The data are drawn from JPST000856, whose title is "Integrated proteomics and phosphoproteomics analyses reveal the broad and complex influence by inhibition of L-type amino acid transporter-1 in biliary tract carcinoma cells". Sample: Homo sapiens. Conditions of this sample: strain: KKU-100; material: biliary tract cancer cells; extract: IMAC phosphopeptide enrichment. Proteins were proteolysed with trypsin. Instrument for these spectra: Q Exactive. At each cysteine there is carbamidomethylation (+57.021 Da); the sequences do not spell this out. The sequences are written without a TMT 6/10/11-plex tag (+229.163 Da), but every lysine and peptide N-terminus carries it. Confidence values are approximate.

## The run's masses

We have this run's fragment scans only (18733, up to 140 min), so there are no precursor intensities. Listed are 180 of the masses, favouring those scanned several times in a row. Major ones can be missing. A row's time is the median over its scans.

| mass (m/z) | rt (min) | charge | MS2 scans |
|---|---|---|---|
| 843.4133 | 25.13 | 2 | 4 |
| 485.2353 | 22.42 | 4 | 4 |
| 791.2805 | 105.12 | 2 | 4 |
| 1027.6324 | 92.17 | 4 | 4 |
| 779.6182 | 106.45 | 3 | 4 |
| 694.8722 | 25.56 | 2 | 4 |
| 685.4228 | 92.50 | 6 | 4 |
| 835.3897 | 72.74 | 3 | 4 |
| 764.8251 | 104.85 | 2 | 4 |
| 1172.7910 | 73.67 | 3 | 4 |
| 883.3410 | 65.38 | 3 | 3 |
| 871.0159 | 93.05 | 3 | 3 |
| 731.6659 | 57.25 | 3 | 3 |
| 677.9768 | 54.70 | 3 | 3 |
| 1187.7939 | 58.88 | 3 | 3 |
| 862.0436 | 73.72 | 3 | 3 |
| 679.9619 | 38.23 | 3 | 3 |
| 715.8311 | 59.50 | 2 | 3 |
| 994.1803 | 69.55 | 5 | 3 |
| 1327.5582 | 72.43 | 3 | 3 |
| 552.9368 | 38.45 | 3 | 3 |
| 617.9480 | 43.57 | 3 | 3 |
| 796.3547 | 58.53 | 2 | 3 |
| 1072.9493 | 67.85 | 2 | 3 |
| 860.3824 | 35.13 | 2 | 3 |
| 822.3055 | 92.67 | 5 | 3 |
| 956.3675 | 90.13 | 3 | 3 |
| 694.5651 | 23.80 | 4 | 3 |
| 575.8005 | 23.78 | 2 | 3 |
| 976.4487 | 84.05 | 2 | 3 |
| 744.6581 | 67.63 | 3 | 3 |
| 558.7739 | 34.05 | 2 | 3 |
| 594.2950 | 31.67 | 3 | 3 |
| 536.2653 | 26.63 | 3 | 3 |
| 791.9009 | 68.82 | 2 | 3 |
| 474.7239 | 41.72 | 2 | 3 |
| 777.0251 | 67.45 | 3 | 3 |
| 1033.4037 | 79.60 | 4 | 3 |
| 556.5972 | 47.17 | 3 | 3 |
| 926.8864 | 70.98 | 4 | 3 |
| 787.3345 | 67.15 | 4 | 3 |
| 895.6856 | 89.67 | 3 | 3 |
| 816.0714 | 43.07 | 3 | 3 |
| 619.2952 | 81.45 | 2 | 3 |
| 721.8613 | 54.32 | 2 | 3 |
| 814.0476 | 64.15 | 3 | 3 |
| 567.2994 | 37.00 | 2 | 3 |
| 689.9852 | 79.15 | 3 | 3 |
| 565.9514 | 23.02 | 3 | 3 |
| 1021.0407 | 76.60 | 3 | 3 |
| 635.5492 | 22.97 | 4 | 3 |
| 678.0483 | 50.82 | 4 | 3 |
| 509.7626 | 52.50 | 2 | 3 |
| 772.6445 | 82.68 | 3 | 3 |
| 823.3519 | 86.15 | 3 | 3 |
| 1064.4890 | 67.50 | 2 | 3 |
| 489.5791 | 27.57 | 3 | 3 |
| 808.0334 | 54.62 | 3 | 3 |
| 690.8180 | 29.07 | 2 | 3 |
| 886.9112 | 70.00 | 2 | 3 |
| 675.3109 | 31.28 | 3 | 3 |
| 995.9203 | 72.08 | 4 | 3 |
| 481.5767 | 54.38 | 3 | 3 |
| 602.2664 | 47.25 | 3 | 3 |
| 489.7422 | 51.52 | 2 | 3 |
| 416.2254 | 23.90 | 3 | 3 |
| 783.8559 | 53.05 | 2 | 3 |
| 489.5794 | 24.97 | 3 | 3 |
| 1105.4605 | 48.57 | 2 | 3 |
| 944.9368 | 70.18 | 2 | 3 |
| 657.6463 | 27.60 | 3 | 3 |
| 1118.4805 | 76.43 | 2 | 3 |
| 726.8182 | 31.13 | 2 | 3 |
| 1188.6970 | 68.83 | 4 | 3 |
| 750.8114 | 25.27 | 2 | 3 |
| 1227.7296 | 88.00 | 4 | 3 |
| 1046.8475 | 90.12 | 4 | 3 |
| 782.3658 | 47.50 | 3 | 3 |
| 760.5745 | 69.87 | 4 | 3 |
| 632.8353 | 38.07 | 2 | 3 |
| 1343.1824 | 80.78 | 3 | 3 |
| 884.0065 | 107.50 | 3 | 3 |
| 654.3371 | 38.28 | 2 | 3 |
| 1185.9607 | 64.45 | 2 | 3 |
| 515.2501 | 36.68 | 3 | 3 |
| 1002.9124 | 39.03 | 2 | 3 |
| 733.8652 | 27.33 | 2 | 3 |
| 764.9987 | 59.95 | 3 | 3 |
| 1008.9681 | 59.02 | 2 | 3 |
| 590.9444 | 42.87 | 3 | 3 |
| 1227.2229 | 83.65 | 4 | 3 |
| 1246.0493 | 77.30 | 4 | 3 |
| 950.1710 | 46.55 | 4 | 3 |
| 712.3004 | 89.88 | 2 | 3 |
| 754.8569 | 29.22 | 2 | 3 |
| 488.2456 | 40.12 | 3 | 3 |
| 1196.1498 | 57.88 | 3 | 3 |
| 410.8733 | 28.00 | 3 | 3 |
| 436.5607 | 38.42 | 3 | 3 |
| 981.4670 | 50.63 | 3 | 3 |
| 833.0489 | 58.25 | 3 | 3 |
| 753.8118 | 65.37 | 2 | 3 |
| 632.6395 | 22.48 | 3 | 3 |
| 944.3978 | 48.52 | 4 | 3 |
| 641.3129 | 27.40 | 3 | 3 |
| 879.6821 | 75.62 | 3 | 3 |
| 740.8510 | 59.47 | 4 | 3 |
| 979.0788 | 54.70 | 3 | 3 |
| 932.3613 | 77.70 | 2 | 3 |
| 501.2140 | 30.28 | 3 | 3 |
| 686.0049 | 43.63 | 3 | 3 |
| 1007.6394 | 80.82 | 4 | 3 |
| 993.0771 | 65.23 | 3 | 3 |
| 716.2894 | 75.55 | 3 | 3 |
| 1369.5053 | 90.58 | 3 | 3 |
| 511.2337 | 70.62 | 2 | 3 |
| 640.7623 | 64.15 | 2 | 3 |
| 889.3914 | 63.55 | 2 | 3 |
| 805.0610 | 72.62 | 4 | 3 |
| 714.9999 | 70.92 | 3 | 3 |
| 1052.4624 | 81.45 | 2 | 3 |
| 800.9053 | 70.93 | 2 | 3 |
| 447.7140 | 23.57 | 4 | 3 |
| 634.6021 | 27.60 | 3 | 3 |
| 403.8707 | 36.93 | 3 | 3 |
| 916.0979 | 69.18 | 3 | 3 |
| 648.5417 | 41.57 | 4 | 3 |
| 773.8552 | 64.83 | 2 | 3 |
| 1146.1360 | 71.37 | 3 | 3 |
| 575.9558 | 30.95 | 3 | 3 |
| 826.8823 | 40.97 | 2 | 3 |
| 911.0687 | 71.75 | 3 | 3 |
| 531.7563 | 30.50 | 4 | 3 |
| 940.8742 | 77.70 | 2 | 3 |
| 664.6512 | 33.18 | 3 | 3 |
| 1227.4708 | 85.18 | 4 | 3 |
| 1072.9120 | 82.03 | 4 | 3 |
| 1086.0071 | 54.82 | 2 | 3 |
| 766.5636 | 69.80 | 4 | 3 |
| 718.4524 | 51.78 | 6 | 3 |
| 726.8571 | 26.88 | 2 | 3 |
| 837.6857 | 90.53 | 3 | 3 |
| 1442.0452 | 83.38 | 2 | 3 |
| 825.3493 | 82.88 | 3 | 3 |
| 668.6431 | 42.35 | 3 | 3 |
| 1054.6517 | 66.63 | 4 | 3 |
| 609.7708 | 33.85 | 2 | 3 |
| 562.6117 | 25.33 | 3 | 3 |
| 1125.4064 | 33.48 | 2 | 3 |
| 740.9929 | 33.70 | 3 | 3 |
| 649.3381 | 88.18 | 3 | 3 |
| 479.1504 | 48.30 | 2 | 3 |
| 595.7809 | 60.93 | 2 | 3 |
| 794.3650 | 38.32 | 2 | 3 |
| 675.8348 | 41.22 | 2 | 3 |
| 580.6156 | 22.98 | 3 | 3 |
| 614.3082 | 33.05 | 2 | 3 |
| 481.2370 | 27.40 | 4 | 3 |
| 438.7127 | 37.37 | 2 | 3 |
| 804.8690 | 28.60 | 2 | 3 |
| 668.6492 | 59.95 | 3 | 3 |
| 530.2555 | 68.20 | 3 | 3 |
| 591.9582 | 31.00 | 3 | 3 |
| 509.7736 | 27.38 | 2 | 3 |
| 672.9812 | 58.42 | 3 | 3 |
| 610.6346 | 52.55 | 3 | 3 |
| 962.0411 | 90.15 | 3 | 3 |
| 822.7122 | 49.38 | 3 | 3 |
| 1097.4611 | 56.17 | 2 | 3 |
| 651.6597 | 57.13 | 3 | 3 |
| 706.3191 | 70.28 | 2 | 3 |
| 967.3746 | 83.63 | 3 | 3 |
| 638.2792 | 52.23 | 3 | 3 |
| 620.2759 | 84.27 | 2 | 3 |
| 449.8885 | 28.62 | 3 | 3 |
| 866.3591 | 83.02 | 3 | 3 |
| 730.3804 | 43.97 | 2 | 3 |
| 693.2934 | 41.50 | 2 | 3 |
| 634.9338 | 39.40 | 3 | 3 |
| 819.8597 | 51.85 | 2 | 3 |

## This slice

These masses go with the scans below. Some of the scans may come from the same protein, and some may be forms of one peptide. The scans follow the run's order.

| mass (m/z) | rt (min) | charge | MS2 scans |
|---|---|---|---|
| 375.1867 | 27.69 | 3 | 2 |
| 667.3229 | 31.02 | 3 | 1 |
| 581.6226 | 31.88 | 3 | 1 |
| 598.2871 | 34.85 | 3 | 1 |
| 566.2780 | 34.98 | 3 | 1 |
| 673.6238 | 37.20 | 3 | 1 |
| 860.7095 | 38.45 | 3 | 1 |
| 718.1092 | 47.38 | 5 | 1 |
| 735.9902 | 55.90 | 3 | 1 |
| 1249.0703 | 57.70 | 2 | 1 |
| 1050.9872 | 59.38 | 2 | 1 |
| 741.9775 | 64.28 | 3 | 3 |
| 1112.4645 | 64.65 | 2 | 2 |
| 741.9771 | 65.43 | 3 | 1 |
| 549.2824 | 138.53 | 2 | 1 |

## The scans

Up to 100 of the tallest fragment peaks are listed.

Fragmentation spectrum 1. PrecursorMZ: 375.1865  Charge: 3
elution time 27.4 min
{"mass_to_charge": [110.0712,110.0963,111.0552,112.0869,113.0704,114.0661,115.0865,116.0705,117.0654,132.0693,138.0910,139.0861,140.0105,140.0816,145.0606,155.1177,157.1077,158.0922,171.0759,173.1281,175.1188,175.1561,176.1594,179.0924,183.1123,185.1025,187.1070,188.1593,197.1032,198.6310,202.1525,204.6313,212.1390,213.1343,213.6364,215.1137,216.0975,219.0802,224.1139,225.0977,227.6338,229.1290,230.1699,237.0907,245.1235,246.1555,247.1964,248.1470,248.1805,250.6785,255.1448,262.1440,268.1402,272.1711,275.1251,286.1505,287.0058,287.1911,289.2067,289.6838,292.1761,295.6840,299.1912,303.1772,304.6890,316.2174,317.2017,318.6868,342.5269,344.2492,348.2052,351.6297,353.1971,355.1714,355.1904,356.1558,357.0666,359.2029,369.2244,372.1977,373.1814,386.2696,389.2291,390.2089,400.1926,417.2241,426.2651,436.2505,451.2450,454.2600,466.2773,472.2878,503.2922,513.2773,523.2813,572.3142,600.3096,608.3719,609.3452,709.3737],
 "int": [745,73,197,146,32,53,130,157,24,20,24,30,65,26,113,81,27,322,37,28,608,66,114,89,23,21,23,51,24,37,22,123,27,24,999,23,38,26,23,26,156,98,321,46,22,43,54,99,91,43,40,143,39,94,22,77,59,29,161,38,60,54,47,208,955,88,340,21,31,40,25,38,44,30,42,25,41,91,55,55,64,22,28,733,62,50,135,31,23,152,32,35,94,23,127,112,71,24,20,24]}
Match: SHS[Phospho]LSGAR 0.99
Protein: Transmembrane protein 184B (TMEM184B, Q9Y519)
Peak assignments: {"y1 +R": 175.1188, "y2 +A": 246.1555, "y3 +G": 303.1772, "y4 +S": 390.2089, "y5 +L": 503.2922, "b1 +S": 317.2017, "b2 +H": 454.2600, "b2 2+": 227.6338, "y1-H2O": 157.1077, "y1-NH3": 158.0922, "y2-NH3": 229.1290, "y3-NH3": 286.1505, "y4-H2O": 372.1977, "y4-NH3": 373.1814, "y6-H3PO4": 572.3142, "y7-H3PO4": 709.3737, "y7-H3PO4 2+": 355.1904, "b2-H2O": 436.2505, "b3-H3PO4": 523.2813, "b3-H3PO4 2+": 262.1440, "b4-H3PO4 2+": 318.6868, "a1": 289.2067, "a2": 426.2651, "p-H3PO4 3+": 342.5269, "internal SG-CO": 117.0654, "internal SG": 145.0606, "internal SGA": 216.0975, "H immonium": 110.0712, "R-NH3 immonium": 112.0869, "whole tag": 230.1699}

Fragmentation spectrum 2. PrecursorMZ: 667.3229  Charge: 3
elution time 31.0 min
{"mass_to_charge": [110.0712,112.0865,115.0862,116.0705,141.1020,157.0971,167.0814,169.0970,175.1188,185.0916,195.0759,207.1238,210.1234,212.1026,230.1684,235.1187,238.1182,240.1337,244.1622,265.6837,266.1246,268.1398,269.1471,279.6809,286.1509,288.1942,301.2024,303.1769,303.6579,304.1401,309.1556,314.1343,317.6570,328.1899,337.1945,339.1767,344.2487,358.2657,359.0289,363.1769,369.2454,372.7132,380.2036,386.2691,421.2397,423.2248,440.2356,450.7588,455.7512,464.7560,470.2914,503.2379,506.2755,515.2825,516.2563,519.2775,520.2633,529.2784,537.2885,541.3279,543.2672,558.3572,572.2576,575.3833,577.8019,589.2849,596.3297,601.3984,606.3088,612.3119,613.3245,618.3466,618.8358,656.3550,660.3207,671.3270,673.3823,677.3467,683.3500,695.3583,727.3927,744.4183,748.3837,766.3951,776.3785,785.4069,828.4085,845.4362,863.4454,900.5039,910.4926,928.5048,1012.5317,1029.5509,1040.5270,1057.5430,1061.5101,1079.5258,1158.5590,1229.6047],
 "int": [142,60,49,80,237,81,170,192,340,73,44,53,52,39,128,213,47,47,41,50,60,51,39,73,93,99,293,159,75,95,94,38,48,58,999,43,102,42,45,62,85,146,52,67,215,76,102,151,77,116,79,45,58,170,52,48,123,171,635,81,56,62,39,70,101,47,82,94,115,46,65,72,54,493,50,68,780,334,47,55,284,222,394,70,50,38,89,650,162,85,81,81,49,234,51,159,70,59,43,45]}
Match: RTADAPSEPAAS[Phospho]PHQR 0.99
Protein: Protein FAM171A1 (FAM171A1, Q5VUB5)
Peak assignments: {"y1 +R": 175.1188, "y2 +Q": 303.1769, "y3 +H": 440.2356, "y4 +P": 537.2885, "y4 2+": 269.1471, "b1 +R": 386.2691, "b2 2+ +T": 244.1622, "b3 +A": 558.3572, "b3 2+": 279.6809, "b4 +D": 673.3823, "b4 2+": 337.1945, "b5 +A": 744.4183, "b5 2+": 372.7132, "b6 2+ +P": 421.2397, "b7 +S": 928.5048, "b7 2+": 464.7560, "b8 +E": 1057.5430, "b8 2+": 529.2784, "b9 2+ +P": 577.8019, "b10 2+ +A": 613.3245, "y2-NH3": 286.1509, "y4-H2O": 519.2775, "y4-NH3": 520.2633, "y5-H3PO4": 606.3088, "y5-H3PO4 2+": 303.6579, "y6-H3PO4": 677.3467, "y6-H3PO4 2+": 339.1767, "y7-H3PO4": 748.3837, "y8-H3PO4": 845.4362, "y8-H3PO4 2+": 423.2248, "y10-H3PO4": 1061.5101, "y11-H3PO4": 1158.5590, "y12-H3PO4": 1229.6047, "b2-NH3": 470.2914, "b3-NH3": 541.3279, "b4-NH3": 656.3550, "b4-H2O 2+": 328.1899, "b5-NH3": 727.3927, "b7-H2O": 910.4926, "b7-H2O 2+": 455.7512, "b8-NH3": 1040.5270, "b12-H3PO4 2+": 683.3500, "a7": 900.5039, "a8": 1029.5509, "internal AP-CO": 141.1020, "internal PS-CO": 157.0971, "internal PS-H2O": 167.0814, "internal AP": 169.0970, "internal PS": 185.0916, "internal PH-CO": 207.1238, "internal PH": 235.1187, "internal PAA": 240.1337, "internal HQ": 266.1246, "internal PSE": 314.1343, "internal PHQ": 363.1769, "H immonium": 110.0712, "R-NH3 immonium": 112.0865, "whole tag": 230.1684}

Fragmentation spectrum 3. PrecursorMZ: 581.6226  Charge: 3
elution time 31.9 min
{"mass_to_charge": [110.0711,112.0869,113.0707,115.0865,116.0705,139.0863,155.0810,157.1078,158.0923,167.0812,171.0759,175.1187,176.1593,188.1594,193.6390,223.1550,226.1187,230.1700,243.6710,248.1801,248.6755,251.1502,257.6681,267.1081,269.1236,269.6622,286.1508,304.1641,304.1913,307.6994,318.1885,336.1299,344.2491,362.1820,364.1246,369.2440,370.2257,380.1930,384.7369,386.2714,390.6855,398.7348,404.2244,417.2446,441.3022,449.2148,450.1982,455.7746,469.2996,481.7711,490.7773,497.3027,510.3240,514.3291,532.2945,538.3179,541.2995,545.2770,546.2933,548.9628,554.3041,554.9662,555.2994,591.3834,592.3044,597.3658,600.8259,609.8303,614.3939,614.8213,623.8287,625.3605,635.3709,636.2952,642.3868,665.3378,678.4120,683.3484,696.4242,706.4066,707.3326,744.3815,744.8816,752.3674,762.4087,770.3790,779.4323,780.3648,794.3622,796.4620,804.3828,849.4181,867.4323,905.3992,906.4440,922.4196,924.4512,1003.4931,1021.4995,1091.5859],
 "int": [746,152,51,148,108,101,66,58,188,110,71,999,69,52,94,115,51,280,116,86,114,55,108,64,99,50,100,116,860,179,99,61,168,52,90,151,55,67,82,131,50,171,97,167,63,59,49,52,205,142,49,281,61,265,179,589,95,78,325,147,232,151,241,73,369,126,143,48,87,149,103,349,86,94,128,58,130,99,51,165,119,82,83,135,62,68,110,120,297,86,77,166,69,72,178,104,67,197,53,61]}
Match: RQQPGPS[Phospho]EHIER 0.99
Protein: Vasodilator-stimulated phosphoprotein (VASP, P50552)
Peak assignments: {"y1 +R": 175.1187, "y2 +E": 304.1641, "y3 +I": 417.2446, "y4 +H": 554.3041, "y5 +E": 683.3484, "b1 +R": 386.2714, "b1 2+": 193.6390, "b2 +Q": 514.3291, "b2 2+": 257.6681, "b3 +Q": 642.3868, "b4 2+ +P": 370.2257, "b5 +G": 796.4620, "b5 2+": 398.7348, "y1-H2O": 157.1078, "y1-NH3": 158.0923, "y2-H2O": 286.1508, "y5-H2O": 665.3378, "y6-H3PO4": 752.3674, "y7-H3PO4": 849.4181, "y8-H3PO4": 906.4440, "y9-H3PO4": 1003.4931, "b2-NH3": 497.3027, "b3-NH3": 625.3605, "b5-NH3": 779.4323, "b7-H3PO4 2+": 481.7711, "b8-H3PO4": 1091.5859, "b8-H3PO4 2+": 546.2933, "b9-H3PO4 2+": 614.8213, "a3": 614.3939, "p-H3PO4 3+": 548.9628, "internal PG": 155.0810, "internal HI-CO": 223.1550, "internal QP": 226.1187, "internal HI": 251.1502, "internal EH": 267.1081, "internal EHI-H2O": 362.1820, "internal EHI": 380.1930, "H immonium": 110.0711, "R-NH3 immonium": 112.0869, "whole tag": 230.1700}

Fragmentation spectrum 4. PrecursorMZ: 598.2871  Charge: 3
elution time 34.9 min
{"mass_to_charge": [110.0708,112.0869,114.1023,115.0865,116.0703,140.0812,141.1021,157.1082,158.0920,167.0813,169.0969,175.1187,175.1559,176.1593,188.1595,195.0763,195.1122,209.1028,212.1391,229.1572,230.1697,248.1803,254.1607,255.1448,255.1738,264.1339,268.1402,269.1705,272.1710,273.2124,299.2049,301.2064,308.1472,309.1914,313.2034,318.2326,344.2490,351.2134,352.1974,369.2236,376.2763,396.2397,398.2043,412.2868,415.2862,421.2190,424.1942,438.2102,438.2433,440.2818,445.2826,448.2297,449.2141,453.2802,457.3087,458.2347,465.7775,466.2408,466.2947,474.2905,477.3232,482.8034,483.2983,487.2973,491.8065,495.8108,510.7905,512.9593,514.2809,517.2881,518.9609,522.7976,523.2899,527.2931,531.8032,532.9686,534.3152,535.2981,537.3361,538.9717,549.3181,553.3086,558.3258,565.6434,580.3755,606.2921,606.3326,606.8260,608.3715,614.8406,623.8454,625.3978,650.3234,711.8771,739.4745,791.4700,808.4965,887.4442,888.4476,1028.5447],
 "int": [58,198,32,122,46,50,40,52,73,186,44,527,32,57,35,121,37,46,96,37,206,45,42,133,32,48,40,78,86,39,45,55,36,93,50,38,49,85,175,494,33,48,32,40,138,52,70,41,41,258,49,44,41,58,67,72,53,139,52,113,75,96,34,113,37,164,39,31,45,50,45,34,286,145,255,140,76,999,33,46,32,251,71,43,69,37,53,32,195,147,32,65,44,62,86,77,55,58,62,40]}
Match: ARPAPS[Phospho]RDPS[Phospho]PPR 0.99
Protein: Nucleolar MIF4G domain-containing protein 1 (NOM1, Q5C9Z4)
Peak assignments: {"y1 +R": 175.1187, "y2 +P": 272.1710, "y3 +P": 369.2236, "b1 +A": 301.2064, "b2 +R": 457.3087, "b2 2+": 229.1572, "b4 +PA": 625.3978, "b4 2+": 313.2034, "y1-H2O": 157.1082, "y1-NH3": 158.0920, "y2-H2O": 254.1607, "y2-NH3": 255.1448, "y3-H2O": 351.2134, "y3-NH3": 352.1974, "y4-H3PO4": 438.2433, "y5-H3PO4": 535.2981, "y6-H3PO4": 650.3234, "b2-NH3": 440.2818, "b3-NH3": 537.3361, "b3-NH3 2+": 269.1705, "b4-NH3": 608.3715, "b6-H3PO4": 791.4700, "b6-H3PO4 2+": 396.2397, "b7-H3PO4 2+": 474.2905, "b8-H3PO4 2+": 531.8032, "a1": 273.2124, "internal PA-CO": 141.1021, "internal PA": 169.0969, "internal PP": 195.1122, "R-NH3 immonium": 112.0869, "whole tag": 230.1697}

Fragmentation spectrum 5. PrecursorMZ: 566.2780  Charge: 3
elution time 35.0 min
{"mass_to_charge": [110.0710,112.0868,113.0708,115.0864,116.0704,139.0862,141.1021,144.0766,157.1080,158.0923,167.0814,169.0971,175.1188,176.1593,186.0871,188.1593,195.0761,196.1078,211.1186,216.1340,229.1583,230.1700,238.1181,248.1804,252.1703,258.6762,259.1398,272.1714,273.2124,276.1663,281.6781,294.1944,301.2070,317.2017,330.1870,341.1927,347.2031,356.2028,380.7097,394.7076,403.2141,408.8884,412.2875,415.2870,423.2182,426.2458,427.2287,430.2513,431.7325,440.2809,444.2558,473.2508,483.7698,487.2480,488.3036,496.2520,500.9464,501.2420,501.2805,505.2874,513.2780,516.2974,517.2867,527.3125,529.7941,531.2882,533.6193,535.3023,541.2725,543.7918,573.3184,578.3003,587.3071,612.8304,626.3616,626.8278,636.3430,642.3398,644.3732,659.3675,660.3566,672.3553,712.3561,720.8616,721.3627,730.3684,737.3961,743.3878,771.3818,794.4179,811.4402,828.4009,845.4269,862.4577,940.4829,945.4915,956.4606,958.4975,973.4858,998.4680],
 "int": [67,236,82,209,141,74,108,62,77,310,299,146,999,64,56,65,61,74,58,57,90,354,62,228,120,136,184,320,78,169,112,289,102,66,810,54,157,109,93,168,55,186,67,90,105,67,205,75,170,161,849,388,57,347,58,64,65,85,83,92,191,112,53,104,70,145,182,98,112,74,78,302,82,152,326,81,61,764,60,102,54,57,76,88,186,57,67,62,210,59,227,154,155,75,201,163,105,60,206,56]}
Match: ARSDEGQLS[Phospho]PATR 0.99
Protein: Plectin (PLEC, Q15149)
Peak assignments: {"y1 +R": 175.1188, "y2 +T": 276.1663, "y3 +A": 347.2031, "y4 +P": 444.2558, "b1 +A": 301.2070, "b2 2+ +R": 229.1583, "b4 +SD": 659.3675, "b4 2+": 330.1870, "b5 2+ +E": 394.7076, "b6 +G": 845.4269, "b6 2+": 423.2182, "b7 +Q": 973.4858, "b7 2+": 487.2480, "b8 2+ +L": 543.7918, "y1-H2O": 157.1080, "y1-NH3": 158.0923, "y2-NH3": 259.1398, "y4-H2O": 426.2458, "y4-NH3": 427.2287, "y5-H3PO4": 513.2780, "y6-H3PO4": 626.3616, "y8-H3PO4": 811.4402, "y9-H3PO4": 940.4829, "b2-NH3": 440.2809, "b3-NH3": 527.3125, "b4-NH3": 642.3398, "b5-NH3": 771.3818, "b6-NH3": 828.4009, "b7-NH3": 956.4606, "b9-H3PO4 2+": 578.3003, "b10-H3PO4 2+": 626.8278, "a1": 273.2124, "a7": 945.4915, "p-H3PO4 3+": 533.6193, "internal PA-CO": 141.1021, "internal PA": 169.0971, "internal GQ": 186.0871, "R-NH3 immonium": 112.0868, "whole tag": 230.1700}

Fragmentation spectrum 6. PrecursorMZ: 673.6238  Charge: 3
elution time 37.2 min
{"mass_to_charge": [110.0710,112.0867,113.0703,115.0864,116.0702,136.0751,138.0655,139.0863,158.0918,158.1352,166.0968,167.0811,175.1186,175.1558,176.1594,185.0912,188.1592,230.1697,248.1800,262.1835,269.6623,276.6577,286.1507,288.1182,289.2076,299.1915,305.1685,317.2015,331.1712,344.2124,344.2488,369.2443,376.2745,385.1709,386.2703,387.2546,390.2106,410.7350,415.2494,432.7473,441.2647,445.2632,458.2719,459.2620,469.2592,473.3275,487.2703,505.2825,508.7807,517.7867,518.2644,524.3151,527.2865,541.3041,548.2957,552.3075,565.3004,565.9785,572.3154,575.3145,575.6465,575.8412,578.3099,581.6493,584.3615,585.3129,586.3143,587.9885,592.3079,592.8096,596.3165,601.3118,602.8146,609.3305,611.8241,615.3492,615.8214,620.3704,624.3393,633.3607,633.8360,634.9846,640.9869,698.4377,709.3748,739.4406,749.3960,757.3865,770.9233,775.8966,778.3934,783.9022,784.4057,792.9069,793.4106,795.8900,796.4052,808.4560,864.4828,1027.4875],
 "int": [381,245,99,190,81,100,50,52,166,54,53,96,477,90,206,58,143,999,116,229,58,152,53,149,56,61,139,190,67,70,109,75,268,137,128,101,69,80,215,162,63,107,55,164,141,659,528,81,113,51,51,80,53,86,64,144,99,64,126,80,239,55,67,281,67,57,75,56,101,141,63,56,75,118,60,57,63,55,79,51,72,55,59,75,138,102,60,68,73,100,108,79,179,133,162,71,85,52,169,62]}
Match: GGAHGLS[Phospho]RS[Phospho]HS[Phospho]LSGAR 0.85; or anything else 0.15
Protein: Transmembrane protein 184B (TMEM184B, Q9Y519)
Peak assignments: {"y1 +R": 175.1186, "y4 +SGA": 390.2106, "b2 +GG": 344.2124, "b3 +A": 415.2494, "b4 +H": 552.3075, "b4 2+": 276.6577, "b5 +G": 609.3305, "b5 2+": 305.1685, "y1-NH3": 158.0918, "y3-NH3": 286.1507, "y6-H3PO4": 572.3154, "y7-H3PO4": 709.3748, "a3": 387.2546, "a4": 524.3151, "H immonium": 110.0710, "R-NH3 immonium": 112.0867, "whole tag": 230.1697}

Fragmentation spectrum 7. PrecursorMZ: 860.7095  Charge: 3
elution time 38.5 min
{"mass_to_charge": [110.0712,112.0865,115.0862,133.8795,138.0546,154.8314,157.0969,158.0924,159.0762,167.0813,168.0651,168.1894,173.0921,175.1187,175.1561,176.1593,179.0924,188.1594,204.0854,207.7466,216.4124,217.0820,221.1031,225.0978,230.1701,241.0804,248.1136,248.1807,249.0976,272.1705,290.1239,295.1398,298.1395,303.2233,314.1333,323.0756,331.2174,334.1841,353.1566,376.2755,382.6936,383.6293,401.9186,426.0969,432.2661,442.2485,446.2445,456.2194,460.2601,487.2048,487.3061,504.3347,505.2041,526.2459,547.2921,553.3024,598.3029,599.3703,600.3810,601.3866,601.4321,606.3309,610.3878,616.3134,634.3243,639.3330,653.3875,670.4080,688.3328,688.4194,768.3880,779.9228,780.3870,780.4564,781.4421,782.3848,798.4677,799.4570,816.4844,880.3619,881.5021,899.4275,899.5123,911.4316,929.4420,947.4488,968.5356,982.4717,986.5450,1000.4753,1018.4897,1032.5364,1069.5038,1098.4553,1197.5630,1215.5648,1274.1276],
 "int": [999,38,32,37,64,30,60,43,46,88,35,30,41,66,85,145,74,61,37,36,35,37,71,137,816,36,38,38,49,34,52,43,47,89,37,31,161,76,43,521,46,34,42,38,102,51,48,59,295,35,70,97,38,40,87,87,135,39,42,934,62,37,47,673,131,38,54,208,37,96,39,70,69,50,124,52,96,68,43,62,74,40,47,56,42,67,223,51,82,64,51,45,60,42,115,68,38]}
Match: TESSPSEAS[Phospho]QHS[Phospho]M[Oxidation]QSPQK 0.50; or TESSPSEAS[Phospho]QHSM[Oxidation]QS[Phospho]PQK 0.20; or TESSPS[Phospho]EASQHS[Phospho]M[Oxidation]QSPQK 0.15; or TESSPS[Phospho]EASQHSM[Oxidation]QS[Phospho]PQK 0.05
Protein: Sex comb on midleg-like protein 2 (SCML2, Q9UQR0)
Peak assignments (best match): {"y1 +K": 376.2755, "y2 +Q": 504.3347, "y3 +P": 601.3866, "y4 +S": 688.4194, "y5 +Q": 816.4844, "b1 +T": 331.2174, "b2 +E": 460.2601, "b3 +S": 547.2921, "b4 +S": 634.3243, "b7 +PSE": 947.4488, "b8 +A": 1018.4897, "y2-NH3": 487.3061, "y4-H2O": 670.4080, "y5-H2O": 798.4677, "y5-NH3": 799.4570, "y6-CH4SO": 899.5123, "y7-H3PO4": 1032.5364, "b2-H2O": 442.2485, "b4-H2O": 616.3134, "b7-H2O": 929.4420, "b8-H2O": 1000.4753, "b10-H3PO4": 1215.5648, "a1": 303.2233, "a2": 432.2661, "a4": 606.3309, "internal ES": 217.0820, "internal PSE": 314.1333, "H immonium": 110.0712, "whole tag": 230.1701}

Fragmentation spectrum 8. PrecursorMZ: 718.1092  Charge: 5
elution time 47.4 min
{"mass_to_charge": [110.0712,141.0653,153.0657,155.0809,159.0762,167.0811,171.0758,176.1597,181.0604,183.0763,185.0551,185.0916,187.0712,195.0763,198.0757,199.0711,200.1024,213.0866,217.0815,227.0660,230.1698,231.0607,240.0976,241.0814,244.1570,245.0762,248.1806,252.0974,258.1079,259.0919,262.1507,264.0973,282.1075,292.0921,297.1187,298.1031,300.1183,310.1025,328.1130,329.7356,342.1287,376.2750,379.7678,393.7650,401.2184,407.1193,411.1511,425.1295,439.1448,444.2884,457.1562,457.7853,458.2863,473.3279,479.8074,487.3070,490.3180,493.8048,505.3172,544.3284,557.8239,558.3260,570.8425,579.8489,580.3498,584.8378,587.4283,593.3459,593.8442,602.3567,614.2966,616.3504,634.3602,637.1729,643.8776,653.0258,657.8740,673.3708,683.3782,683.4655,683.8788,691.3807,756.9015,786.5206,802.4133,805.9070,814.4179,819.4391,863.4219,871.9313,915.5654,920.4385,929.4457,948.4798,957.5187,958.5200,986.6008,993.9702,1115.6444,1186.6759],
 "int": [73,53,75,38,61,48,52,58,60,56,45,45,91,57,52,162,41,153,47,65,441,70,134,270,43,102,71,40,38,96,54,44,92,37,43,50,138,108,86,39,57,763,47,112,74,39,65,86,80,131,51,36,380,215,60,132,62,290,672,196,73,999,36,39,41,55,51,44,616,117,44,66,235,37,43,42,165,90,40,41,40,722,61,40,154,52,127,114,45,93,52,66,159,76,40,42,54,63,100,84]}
Match: KAQEAEAQS[Phospho]EDDDEDT[Phospho]EEEQGEEK 0.99
Protein: Nucleolar MIF4G domain-containing protein 1 (NOM1, Q5C9Z4)
Peak assignments: {"y1 +K": 376.2750, "y2 +E": 505.3172, "y3 +E": 634.3602, "y4 +G": 691.3807, "y5 +Q": 819.4391, "y6 +E": 948.4798, "b1 +K": 587.4283, "b2 2+ +A": 329.7356, "b3 +Q": 786.5206, "b3 2+": 393.7650, "b4 +E": 915.5654, "b4 2+": 458.2863, "b5 +A": 986.6008, "b5 2+": 493.8048, "b6 +E": 1115.6444, "b6 2+": 558.3260, "b7 +A": 1186.6759, "b7 2+": 593.8442, "b8 2+ +Q": 657.8740, "y2-H2O": 487.3070, "y2-H2O 2+": 244.1570, "y3-H2O": 616.3504, "y4-H2O": 673.3708, "y5-NH3": 802.4133, "y5-H2O 2+": 401.2184, "b7-H2O 2+": 584.8378, "b10-H3PO4 2+": 756.9015, "b11-H3PO4 2+": 814.4179, "b12-H3PO4 2+": 871.9313, "b13-H3PO4 2+": 929.4457, "b14-H3PO4 2+": 993.9702, "internal GE-CO": 159.0762, "internal GE": 187.0712, "internal AQ": 200.1024, "internal ED-CO": 217.0815, "internal ED-H2O": 227.0660, "internal DD": 231.0607, "internal QE-H2O": 240.0976, "internal EE-H2O": 241.0814, "internal ED": 245.0762, "internal QE": 258.1079, "internal EE": 259.0919, "whole tag": 230.1698}

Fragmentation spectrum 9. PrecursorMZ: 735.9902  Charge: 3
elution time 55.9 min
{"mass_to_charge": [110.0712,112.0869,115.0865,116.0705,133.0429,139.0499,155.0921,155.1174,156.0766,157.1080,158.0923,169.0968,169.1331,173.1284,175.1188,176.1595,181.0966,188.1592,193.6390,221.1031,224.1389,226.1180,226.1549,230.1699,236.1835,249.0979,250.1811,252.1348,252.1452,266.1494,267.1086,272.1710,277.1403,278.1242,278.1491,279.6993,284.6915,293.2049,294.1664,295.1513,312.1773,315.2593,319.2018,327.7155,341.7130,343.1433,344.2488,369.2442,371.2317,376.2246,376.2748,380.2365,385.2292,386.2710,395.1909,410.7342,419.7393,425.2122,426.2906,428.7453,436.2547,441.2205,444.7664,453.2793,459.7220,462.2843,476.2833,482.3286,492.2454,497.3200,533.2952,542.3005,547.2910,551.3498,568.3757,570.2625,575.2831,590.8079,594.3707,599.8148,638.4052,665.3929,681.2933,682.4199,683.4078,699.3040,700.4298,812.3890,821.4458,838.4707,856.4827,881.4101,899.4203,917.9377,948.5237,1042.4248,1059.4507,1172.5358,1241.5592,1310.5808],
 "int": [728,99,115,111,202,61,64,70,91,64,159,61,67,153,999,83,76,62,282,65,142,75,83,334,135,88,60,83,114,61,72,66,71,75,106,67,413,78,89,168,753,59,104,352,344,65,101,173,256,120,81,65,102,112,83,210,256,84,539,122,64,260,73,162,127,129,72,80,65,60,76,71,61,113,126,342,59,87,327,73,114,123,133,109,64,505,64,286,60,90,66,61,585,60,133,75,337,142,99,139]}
Match: RLS[Phospho]NSS[Phospho]LCSIEEEHR 0.70; or RLS[Phospho]NS[Phospho]SLCSIEEEHR 0.20; or RLSNS[Phospho]S[Phospho]LCSIEEEHR 0.05
Protein: Ral GTPase-activating protein subunit alpha-2 (RALGAPA2, Q2PPJ7)
Peak assignments (best match): {"y1 +R": 175.1188, "y2 +H": 312.1773, "y3 +E": 441.2205, "y4 +E": 570.2625, "y5 +E": 699.3040, "y6 +I": 812.3890, "y7 +S": 899.4203, "y8 +C": 1059.4507, "y9 +L": 1172.5358, "b1 +R": 386.2710, "b1 2+": 193.6390, "b2 2+ +L": 250.1811, "y1-H2O": 157.1080, "y1-NH3": 158.0923, "y2-H2O": 294.1664, "y2-NH3": 295.1513, "y5-H2O": 681.2933, "y7-H2O": 881.4101, "y8-NH3": 1042.4248, "y10-H3PO4": 1241.5592, "b2-NH3": 482.3286, "b3-H3PO4": 568.3757, "b3-H3PO4 2+": 284.6915, "b4-H3PO4": 682.4199, "b4-H3PO4 2+": 341.7130, "b5-H3PO4 2+": 385.2292, "b5-H2O 2+": 425.2122, "internal EH-H2O": 249.0979, "internal EH": 267.1086, "H immonium": 110.0712, "R-NH3 immonium": 112.0869, "C(cam) immonium": 133.0429, "whole tag": 230.1699}

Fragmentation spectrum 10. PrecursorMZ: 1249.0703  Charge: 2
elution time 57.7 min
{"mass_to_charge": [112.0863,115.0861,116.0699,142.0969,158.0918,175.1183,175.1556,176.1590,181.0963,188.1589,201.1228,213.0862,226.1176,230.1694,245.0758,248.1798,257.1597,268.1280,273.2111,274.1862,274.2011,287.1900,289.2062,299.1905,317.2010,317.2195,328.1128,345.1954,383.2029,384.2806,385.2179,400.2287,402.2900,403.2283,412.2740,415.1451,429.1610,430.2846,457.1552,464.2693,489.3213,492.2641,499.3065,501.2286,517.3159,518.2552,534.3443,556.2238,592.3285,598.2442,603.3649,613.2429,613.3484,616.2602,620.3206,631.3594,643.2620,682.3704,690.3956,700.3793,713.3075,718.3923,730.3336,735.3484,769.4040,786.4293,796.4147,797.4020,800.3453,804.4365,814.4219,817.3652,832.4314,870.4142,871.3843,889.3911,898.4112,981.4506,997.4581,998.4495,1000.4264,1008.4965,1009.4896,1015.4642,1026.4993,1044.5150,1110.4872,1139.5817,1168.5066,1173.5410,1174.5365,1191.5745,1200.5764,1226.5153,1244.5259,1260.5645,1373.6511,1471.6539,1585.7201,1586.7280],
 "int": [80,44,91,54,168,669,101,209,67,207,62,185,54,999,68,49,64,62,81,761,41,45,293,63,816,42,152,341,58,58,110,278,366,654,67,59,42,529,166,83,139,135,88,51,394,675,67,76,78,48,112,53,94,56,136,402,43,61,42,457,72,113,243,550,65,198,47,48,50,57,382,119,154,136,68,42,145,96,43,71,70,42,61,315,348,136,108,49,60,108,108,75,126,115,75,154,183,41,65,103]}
Match: SLSNS[Phospho]NPDISGTPTSPDDEVR 0.85; or SLSNSNPDIS[Phospho]GTPTSPDDEVR 0.10
Protein: Dedicator of cytokinesis protein 7 (DOCK7, Q96N67)
Peak assignments (best match): {"y1 +R": 175.1183, "y2 +V": 274.1862, "y3 +E": 403.2283, "y4 +D": 518.2552, "y6 +PD": 730.3336, "y7 +S": 817.3652, "y9 +PT": 1015.4642, "y11 +GT": 1173.5410, "y12 +S": 1260.5645, "y13 +I": 1373.6511, "y15 +PD": 1585.7201, "b1 +S": 317.2010, "b2 +L": 430.2846, "b3 +S": 517.3159, "b4 +N": 631.3594, "y1-NH3": 158.0918, "y2-NH3": 257.1597, "y3-H2O": 385.2179, "y4-NH3": 501.2286, "y5-NH3": 616.2602, "y6-NH3": 713.3075, "y7-NH3": 800.3453, "y9-H2O": 997.4581, "y14-NH3": 1471.6539, "b2-H2O": 412.2740, "b3-H2O": 499.3065, "b4-H2O": 613.3484, "b5-H3PO4": 700.3793, "b6-H3PO4": 814.4219, "b8-H3PO4": 1026.4993, "b9-H3PO4": 1139.5817, "a1": 289.2062, "a2": 402.2900, "a3": 489.3213, "a4": 603.3649, "internal LS": 201.1228, "internal PD": 213.0862, "internal DE": 245.0758, "internal PDD": 328.1128, "internal SPDD": 415.1451, "internal PDDE": 457.1552, "internal PDDEV": 556.2238, "internal PTSPDD": 613.2429, "R-NH3 immonium": 112.0863, "whole tag": 230.1694, "y11 iso1": 1174.5365, "y15 iso1": 1586.7280}

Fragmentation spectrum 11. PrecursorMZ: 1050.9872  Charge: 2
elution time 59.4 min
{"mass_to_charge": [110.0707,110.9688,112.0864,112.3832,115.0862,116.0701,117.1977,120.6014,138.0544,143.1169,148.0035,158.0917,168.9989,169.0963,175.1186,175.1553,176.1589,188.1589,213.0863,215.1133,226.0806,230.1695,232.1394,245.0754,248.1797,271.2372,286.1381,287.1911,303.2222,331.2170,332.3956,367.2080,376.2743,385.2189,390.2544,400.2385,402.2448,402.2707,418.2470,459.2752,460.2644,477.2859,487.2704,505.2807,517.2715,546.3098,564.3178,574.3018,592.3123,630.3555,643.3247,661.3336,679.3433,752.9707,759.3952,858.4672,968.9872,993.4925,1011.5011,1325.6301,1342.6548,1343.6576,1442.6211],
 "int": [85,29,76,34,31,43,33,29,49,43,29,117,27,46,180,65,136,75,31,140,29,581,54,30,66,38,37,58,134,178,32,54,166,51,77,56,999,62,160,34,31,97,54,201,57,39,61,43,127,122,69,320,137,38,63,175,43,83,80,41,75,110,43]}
Match: TSSSS[Phospho]PANSDVEIDGIGR 0.90; or TSSSSPANS[Phospho]DVEIDGIGR 0.05
Protein: Zinc finger C3H1 domain-containing protein (ZFC3H1, O60293)
Peak assignments (best match): {"y1 +R": 175.1186, "y2 +G": 232.1394, "y4 +GI": 402.2448, "y5 +D": 517.2715, "y6 +I": 630.3555, "y7 +E": 759.3952, "y8 +V": 858.4672, "y13": 1342.6548, "b1 +T": 331.2170, "b2 +S": 418.2470, "b3 +S": 505.2807, "b4 +S": 592.3123, "y1-NH3": 158.0917, "y2-NH3": 215.1133, "y4-NH3": 385.2189, "y13-NH3": 1325.6301, "b2-H2O": 400.2385, "b3-H2O": 487.2704, "b4-H2O": 574.3018, "b5-H3PO4": 661.3336, "a1": 303.2222, "a2": 390.2544, "a3": 477.2859, "a4": 564.3178, "internal PA": 169.0963, "internal IDG": 286.1381, "R-NH3 immonium": 112.0864, "whole tag": 230.1695, "y13 iso1": 1343.6576}

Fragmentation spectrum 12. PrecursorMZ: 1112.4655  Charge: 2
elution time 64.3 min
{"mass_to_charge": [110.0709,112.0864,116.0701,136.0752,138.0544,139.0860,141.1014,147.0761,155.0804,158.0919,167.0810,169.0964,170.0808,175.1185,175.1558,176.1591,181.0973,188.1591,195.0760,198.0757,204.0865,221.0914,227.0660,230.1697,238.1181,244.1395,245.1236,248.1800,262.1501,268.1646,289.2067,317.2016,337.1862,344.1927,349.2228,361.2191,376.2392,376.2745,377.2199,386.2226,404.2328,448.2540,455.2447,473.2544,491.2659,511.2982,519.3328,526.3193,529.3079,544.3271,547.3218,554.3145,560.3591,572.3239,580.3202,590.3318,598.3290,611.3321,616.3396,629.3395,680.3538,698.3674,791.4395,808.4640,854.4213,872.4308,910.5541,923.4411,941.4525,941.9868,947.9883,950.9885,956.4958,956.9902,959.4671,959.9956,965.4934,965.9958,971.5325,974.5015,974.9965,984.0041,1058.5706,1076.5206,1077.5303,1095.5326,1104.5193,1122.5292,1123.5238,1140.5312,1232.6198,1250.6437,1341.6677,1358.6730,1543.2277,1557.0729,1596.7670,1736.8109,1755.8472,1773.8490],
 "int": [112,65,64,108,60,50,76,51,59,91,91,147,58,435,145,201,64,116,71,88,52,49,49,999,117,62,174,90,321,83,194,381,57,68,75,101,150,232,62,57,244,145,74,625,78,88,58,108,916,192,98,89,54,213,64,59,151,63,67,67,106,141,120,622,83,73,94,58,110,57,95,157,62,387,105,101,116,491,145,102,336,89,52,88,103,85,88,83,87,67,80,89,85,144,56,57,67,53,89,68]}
Match: SSSVGS[Phospho]SS[Phospho]SYPIS[Phospho]PAVSR 0.25; or SSSVGS[Phospho]S[Phospho]SSYPIS[Phospho]PAVSR 0.25; or SSS[Phospho]VGS[Phospho]SSSYPIS[Phospho]PAVSR 0.20; or SSSVGSS[Phospho]S[Phospho]SYPIS[Phospho]PAVSR 0.10; or anything else 0.20
Protein: Plectin (PLEC, Q15149), if the peptide is right
Peak assignments (best match): {"y1 +R": 175.1185, "y2 +S": 262.1501, "y3 +V": 361.2191, "y5 +PA": 529.3079, "b1 +S": 317.2016, "b2 +S": 404.2328, "b3 +S": 491.2659, "b4 +V": 590.3318, "y1-NH3": 158.0919, "y2-H2O": 244.1395, "y2-NH3": 245.1236, "y3-NH3": 344.1927, "y5-H2O": 511.2982, "y6-H3PO4": 598.3290, "y8-H3PO4": 808.4640, "y9-H3PO4": 971.5325, "b2-H2O": 386.2226, "b3-H2O": 473.2544, "b4-H2O": 572.3239, "b5-H2O": 629.3395, "a1": 289.2067, "a2": 376.2392, "internal PAV": 268.1646, "R-NH3 immonium": 112.0864, "Y immonium": 136.0752, "whole tag": 230.1697}

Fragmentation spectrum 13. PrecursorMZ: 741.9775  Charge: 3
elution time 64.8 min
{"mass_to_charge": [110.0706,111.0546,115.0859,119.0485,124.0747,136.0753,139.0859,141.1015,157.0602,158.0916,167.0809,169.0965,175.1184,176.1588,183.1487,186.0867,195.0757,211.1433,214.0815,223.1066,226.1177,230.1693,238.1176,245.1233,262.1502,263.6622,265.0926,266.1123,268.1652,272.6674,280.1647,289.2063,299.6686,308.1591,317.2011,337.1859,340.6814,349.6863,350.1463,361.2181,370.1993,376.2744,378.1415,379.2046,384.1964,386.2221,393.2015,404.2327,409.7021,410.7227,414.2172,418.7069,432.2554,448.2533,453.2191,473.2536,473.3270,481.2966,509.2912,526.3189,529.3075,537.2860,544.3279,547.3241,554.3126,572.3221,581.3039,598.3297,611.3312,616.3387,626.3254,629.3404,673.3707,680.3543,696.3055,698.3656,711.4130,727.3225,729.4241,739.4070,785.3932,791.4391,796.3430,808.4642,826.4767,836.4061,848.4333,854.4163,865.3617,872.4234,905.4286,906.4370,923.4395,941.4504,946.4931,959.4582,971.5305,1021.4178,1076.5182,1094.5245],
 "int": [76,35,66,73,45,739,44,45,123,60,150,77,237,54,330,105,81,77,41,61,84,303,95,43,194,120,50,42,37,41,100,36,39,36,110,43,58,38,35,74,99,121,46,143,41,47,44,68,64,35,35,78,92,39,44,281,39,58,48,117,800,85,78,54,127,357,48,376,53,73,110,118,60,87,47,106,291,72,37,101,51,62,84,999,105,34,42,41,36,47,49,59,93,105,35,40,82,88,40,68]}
Match: SSS[Phospho]VGS[Phospho]SSSYPIS[Phospho]PAVSR 0.45; or SSS[Phospho]VGSS[Phospho]SSYPIS[Phospho]PAVSR 0.20; or SSS[Phospho]VGSSS[Phospho]SYPIS[Phospho]PAVSR 0.15; or SSS[Phospho]VGSSSS[Phospho]YPIS[Phospho]PAVSR 0.10
Protein: Plectin (PLEC, Q15149)
Peak assignments (best match): {"y1 +R": 175.1184, "y2 +S": 262.1502, "y3 +V": 361.2181, "y4 +A": 432.2554, "y5 +P": 529.3075, "y6 +S[Phospho]": 696.3055, "y8 +PI": 906.4370, "b1 +S": 317.2011, "b2 +S": 404.2327, "b5 +S[Phospho]VG": 727.3225, "y1-NH3": 158.0916, "y2-NH3": 245.1233, "y6-H3PO4": 598.3297, "y6-H3PO4 2+": 299.6686, "y7-H3PO4": 711.4130, "y8-H3PO4": 808.4642, "y9-H3PO4": 971.5305, "b2-H2O": 386.2221, "b3-H3PO4": 473.2536, "b4-H3PO4": 572.3221, "b5-H3PO4": 629.3404, "b6-H3PO4": 796.3430, "a1": 289.2063, "internal PA-CO": 141.1015, "internal PA": 169.0965, "internal PI-CO": 183.1487, "internal PI": 211.1433, "internal PAV": 268.1652, "internal PIS[Phospho]": 378.1415, "Y immonium": 136.0753, "whole tag": 230.1693}

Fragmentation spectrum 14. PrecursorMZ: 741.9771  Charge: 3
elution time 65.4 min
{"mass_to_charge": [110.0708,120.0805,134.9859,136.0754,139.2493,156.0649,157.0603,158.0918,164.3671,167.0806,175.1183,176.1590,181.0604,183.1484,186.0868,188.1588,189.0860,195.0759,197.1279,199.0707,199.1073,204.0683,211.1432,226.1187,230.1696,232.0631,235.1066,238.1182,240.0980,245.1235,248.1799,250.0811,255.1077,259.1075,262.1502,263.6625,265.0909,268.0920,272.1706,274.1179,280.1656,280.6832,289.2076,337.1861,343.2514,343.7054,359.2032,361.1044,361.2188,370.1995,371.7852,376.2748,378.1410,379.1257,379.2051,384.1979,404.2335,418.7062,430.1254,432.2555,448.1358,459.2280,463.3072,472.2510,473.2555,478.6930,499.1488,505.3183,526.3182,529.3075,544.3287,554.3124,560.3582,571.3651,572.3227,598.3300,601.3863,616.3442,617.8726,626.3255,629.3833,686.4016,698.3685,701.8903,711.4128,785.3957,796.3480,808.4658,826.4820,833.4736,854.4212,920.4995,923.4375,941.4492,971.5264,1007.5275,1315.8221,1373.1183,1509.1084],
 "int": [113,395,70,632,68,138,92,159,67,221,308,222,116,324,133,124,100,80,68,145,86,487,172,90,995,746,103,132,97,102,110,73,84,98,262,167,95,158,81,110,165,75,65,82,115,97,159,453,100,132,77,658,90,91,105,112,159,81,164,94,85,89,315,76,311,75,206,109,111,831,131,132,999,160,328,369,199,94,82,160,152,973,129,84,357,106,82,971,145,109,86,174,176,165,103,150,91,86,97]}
Match: SSS[Phospho]VGS[Phospho]SSSYPIS[Phospho]PAVSR 0.45; or SSS[Phospho]VGSS[Phospho]SSYPIS[Phospho]PAVSR 0.15; or SSS[Phospho]VGSSSS[Phospho]YPIS[Phospho]PAVSR 0.15; or SSS[Phospho]VGSSS[Phospho]SYPIS[Phospho]PAVSR 0.10; or anything else 0.15
Protein: Plectin (PLEC, Q15149)
Peak assignments (best match): {"y1 +R": 175.1183, "y2 +S": 262.1502, "y3 +V": 361.2188, "y4 +A": 432.2555, "y5 +P": 529.3075, "b2 +SS": 404.2335, "y1-NH3": 158.0918, "y2-NH3": 245.1235, "y6-H3PO4": 598.3300, "y7-H3PO4": 711.4128, "y8-H3PO4": 808.4658, "y9-H3PO4": 971.5264, "b3-H3PO4": 473.2555, "b4-H3PO4": 572.3227, "b6-H3PO4": 796.3480, "a1": 289.2076, "internal PIS[Phospho]": 378.1410, "Y immonium": 136.0754, "whole tag": 230.1696}

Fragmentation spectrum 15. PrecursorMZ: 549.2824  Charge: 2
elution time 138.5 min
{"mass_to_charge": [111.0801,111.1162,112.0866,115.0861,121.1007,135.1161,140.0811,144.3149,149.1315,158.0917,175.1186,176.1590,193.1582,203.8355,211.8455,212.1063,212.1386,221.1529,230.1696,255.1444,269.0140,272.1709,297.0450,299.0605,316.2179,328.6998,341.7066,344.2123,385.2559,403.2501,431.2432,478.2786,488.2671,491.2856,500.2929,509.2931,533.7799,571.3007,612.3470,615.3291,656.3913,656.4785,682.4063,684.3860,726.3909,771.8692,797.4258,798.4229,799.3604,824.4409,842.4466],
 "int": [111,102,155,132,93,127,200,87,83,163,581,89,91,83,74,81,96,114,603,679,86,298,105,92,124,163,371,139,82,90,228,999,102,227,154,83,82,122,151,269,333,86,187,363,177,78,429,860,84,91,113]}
Match: NSTT[Phospho]LPR 0.50; or NST[Phospho]TLPR 0.45
Protein: Vasodilator-stimulated phosphoprotein (VASP, P50552)
Peak assignments (best match): {"y1 +R": 175.1186, "y2 +P": 272.1709, "y3 +L": 385.2559, "b1 +N": 344.2123, "b2 +S": 431.2432, "y1-NH3": 158.0917, "y2-NH3": 255.1444, "b4-H3PO4": 615.3291, "a1": 316.2179, "a2": 403.2501, "p-H3PO4 2+": 500.2929, "R-NH3 immonium": 112.0866, "whole tag": 230.1696}

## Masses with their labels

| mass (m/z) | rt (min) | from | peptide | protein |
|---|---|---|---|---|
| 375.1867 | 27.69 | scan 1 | SHS[Phospho]LSGAR | TMEM184B |
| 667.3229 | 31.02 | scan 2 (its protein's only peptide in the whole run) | RTADAPSEPAAS[Phospho]PHQR | FAM171A1 (rests on one peptide) |
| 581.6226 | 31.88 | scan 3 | RQQPGPS[Phospho]EHIER | VASP |
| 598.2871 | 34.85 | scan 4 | ARPAPS[Phospho]RDPS[Phospho]PPR | NOM1 |
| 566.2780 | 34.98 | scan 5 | ARSDEGQLS[Phospho]PATR | PLEC |
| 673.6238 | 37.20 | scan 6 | GGAHGLS[Phospho]RS[Phospho]HS[Phospho]LSGAR | TMEM184B |
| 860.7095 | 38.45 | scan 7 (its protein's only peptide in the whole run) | TESSPSEAS[Phospho]QHS[Phospho]M[Oxidation]QSPQK (site uncertain) | SCML2 (rests on one peptide) |
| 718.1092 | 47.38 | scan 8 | KAQEAEAQS[Phospho]EDDDEDT[Phospho]EEEQGEEK | NOM1 |
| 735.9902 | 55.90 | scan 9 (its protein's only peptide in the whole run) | RLS[Phospho]NSS[Phospho]LCSIEEEHR (site uncertain) | RALGAPA2 (rests on one peptide) |
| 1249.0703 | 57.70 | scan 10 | SLSNS[Phospho]NPDISGTPTSPDDEVR (site uncertain) | DOCK7 |
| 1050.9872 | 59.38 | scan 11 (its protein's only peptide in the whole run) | TSSSS[Phospho]PANSDVEIDGIGR (site uncertain) | ZFC3H1 (rests on one peptide) |
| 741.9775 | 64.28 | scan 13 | SSS[Phospho]VGS[Phospho]SSSYPIS[Phospho]PAVSR (site uncertain) | PLEC |
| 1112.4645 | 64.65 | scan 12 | SSSVGS[Phospho]SS[Phospho]SYPIS[Phospho]PAVSR (only a guess) | PLEC, if the peptide is right |
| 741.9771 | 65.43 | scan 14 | SSS[Phospho]VGS[Phospho]SSSYPIS[Phospho]PAVSR (site uncertain) | PLEC |
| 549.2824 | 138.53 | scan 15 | NSTT[Phospho]LPR (site uncertain) | VASP |

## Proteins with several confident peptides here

- Scans 1 and 6: 2 peptides of Transmembrane protein 184B (TMEM184B, Q9Y519). These scans cover residues 378-393 of its 407 residues.
- Scans 3 and 15: 2 peptides of Vasodilator-stimulated phosphoprotein (VASP, P50552). These scans cover residues 143-154 and 313-319 of its 380 residues.
- Scans 4 and 8: 2 peptides of Nucleolar MIF4G domain-containing protein 1 (NOM1, Q5C9Z4). These scans cover residues 130-142 and 272-295 of its 860 residues.
- Scans 5, 13 and 14: 2 peptides of Plectin (PLEC, Q15149). These scans cover residues 712-724 and 4384-4401 of its 4684 residues. Scan 12 may belong here too.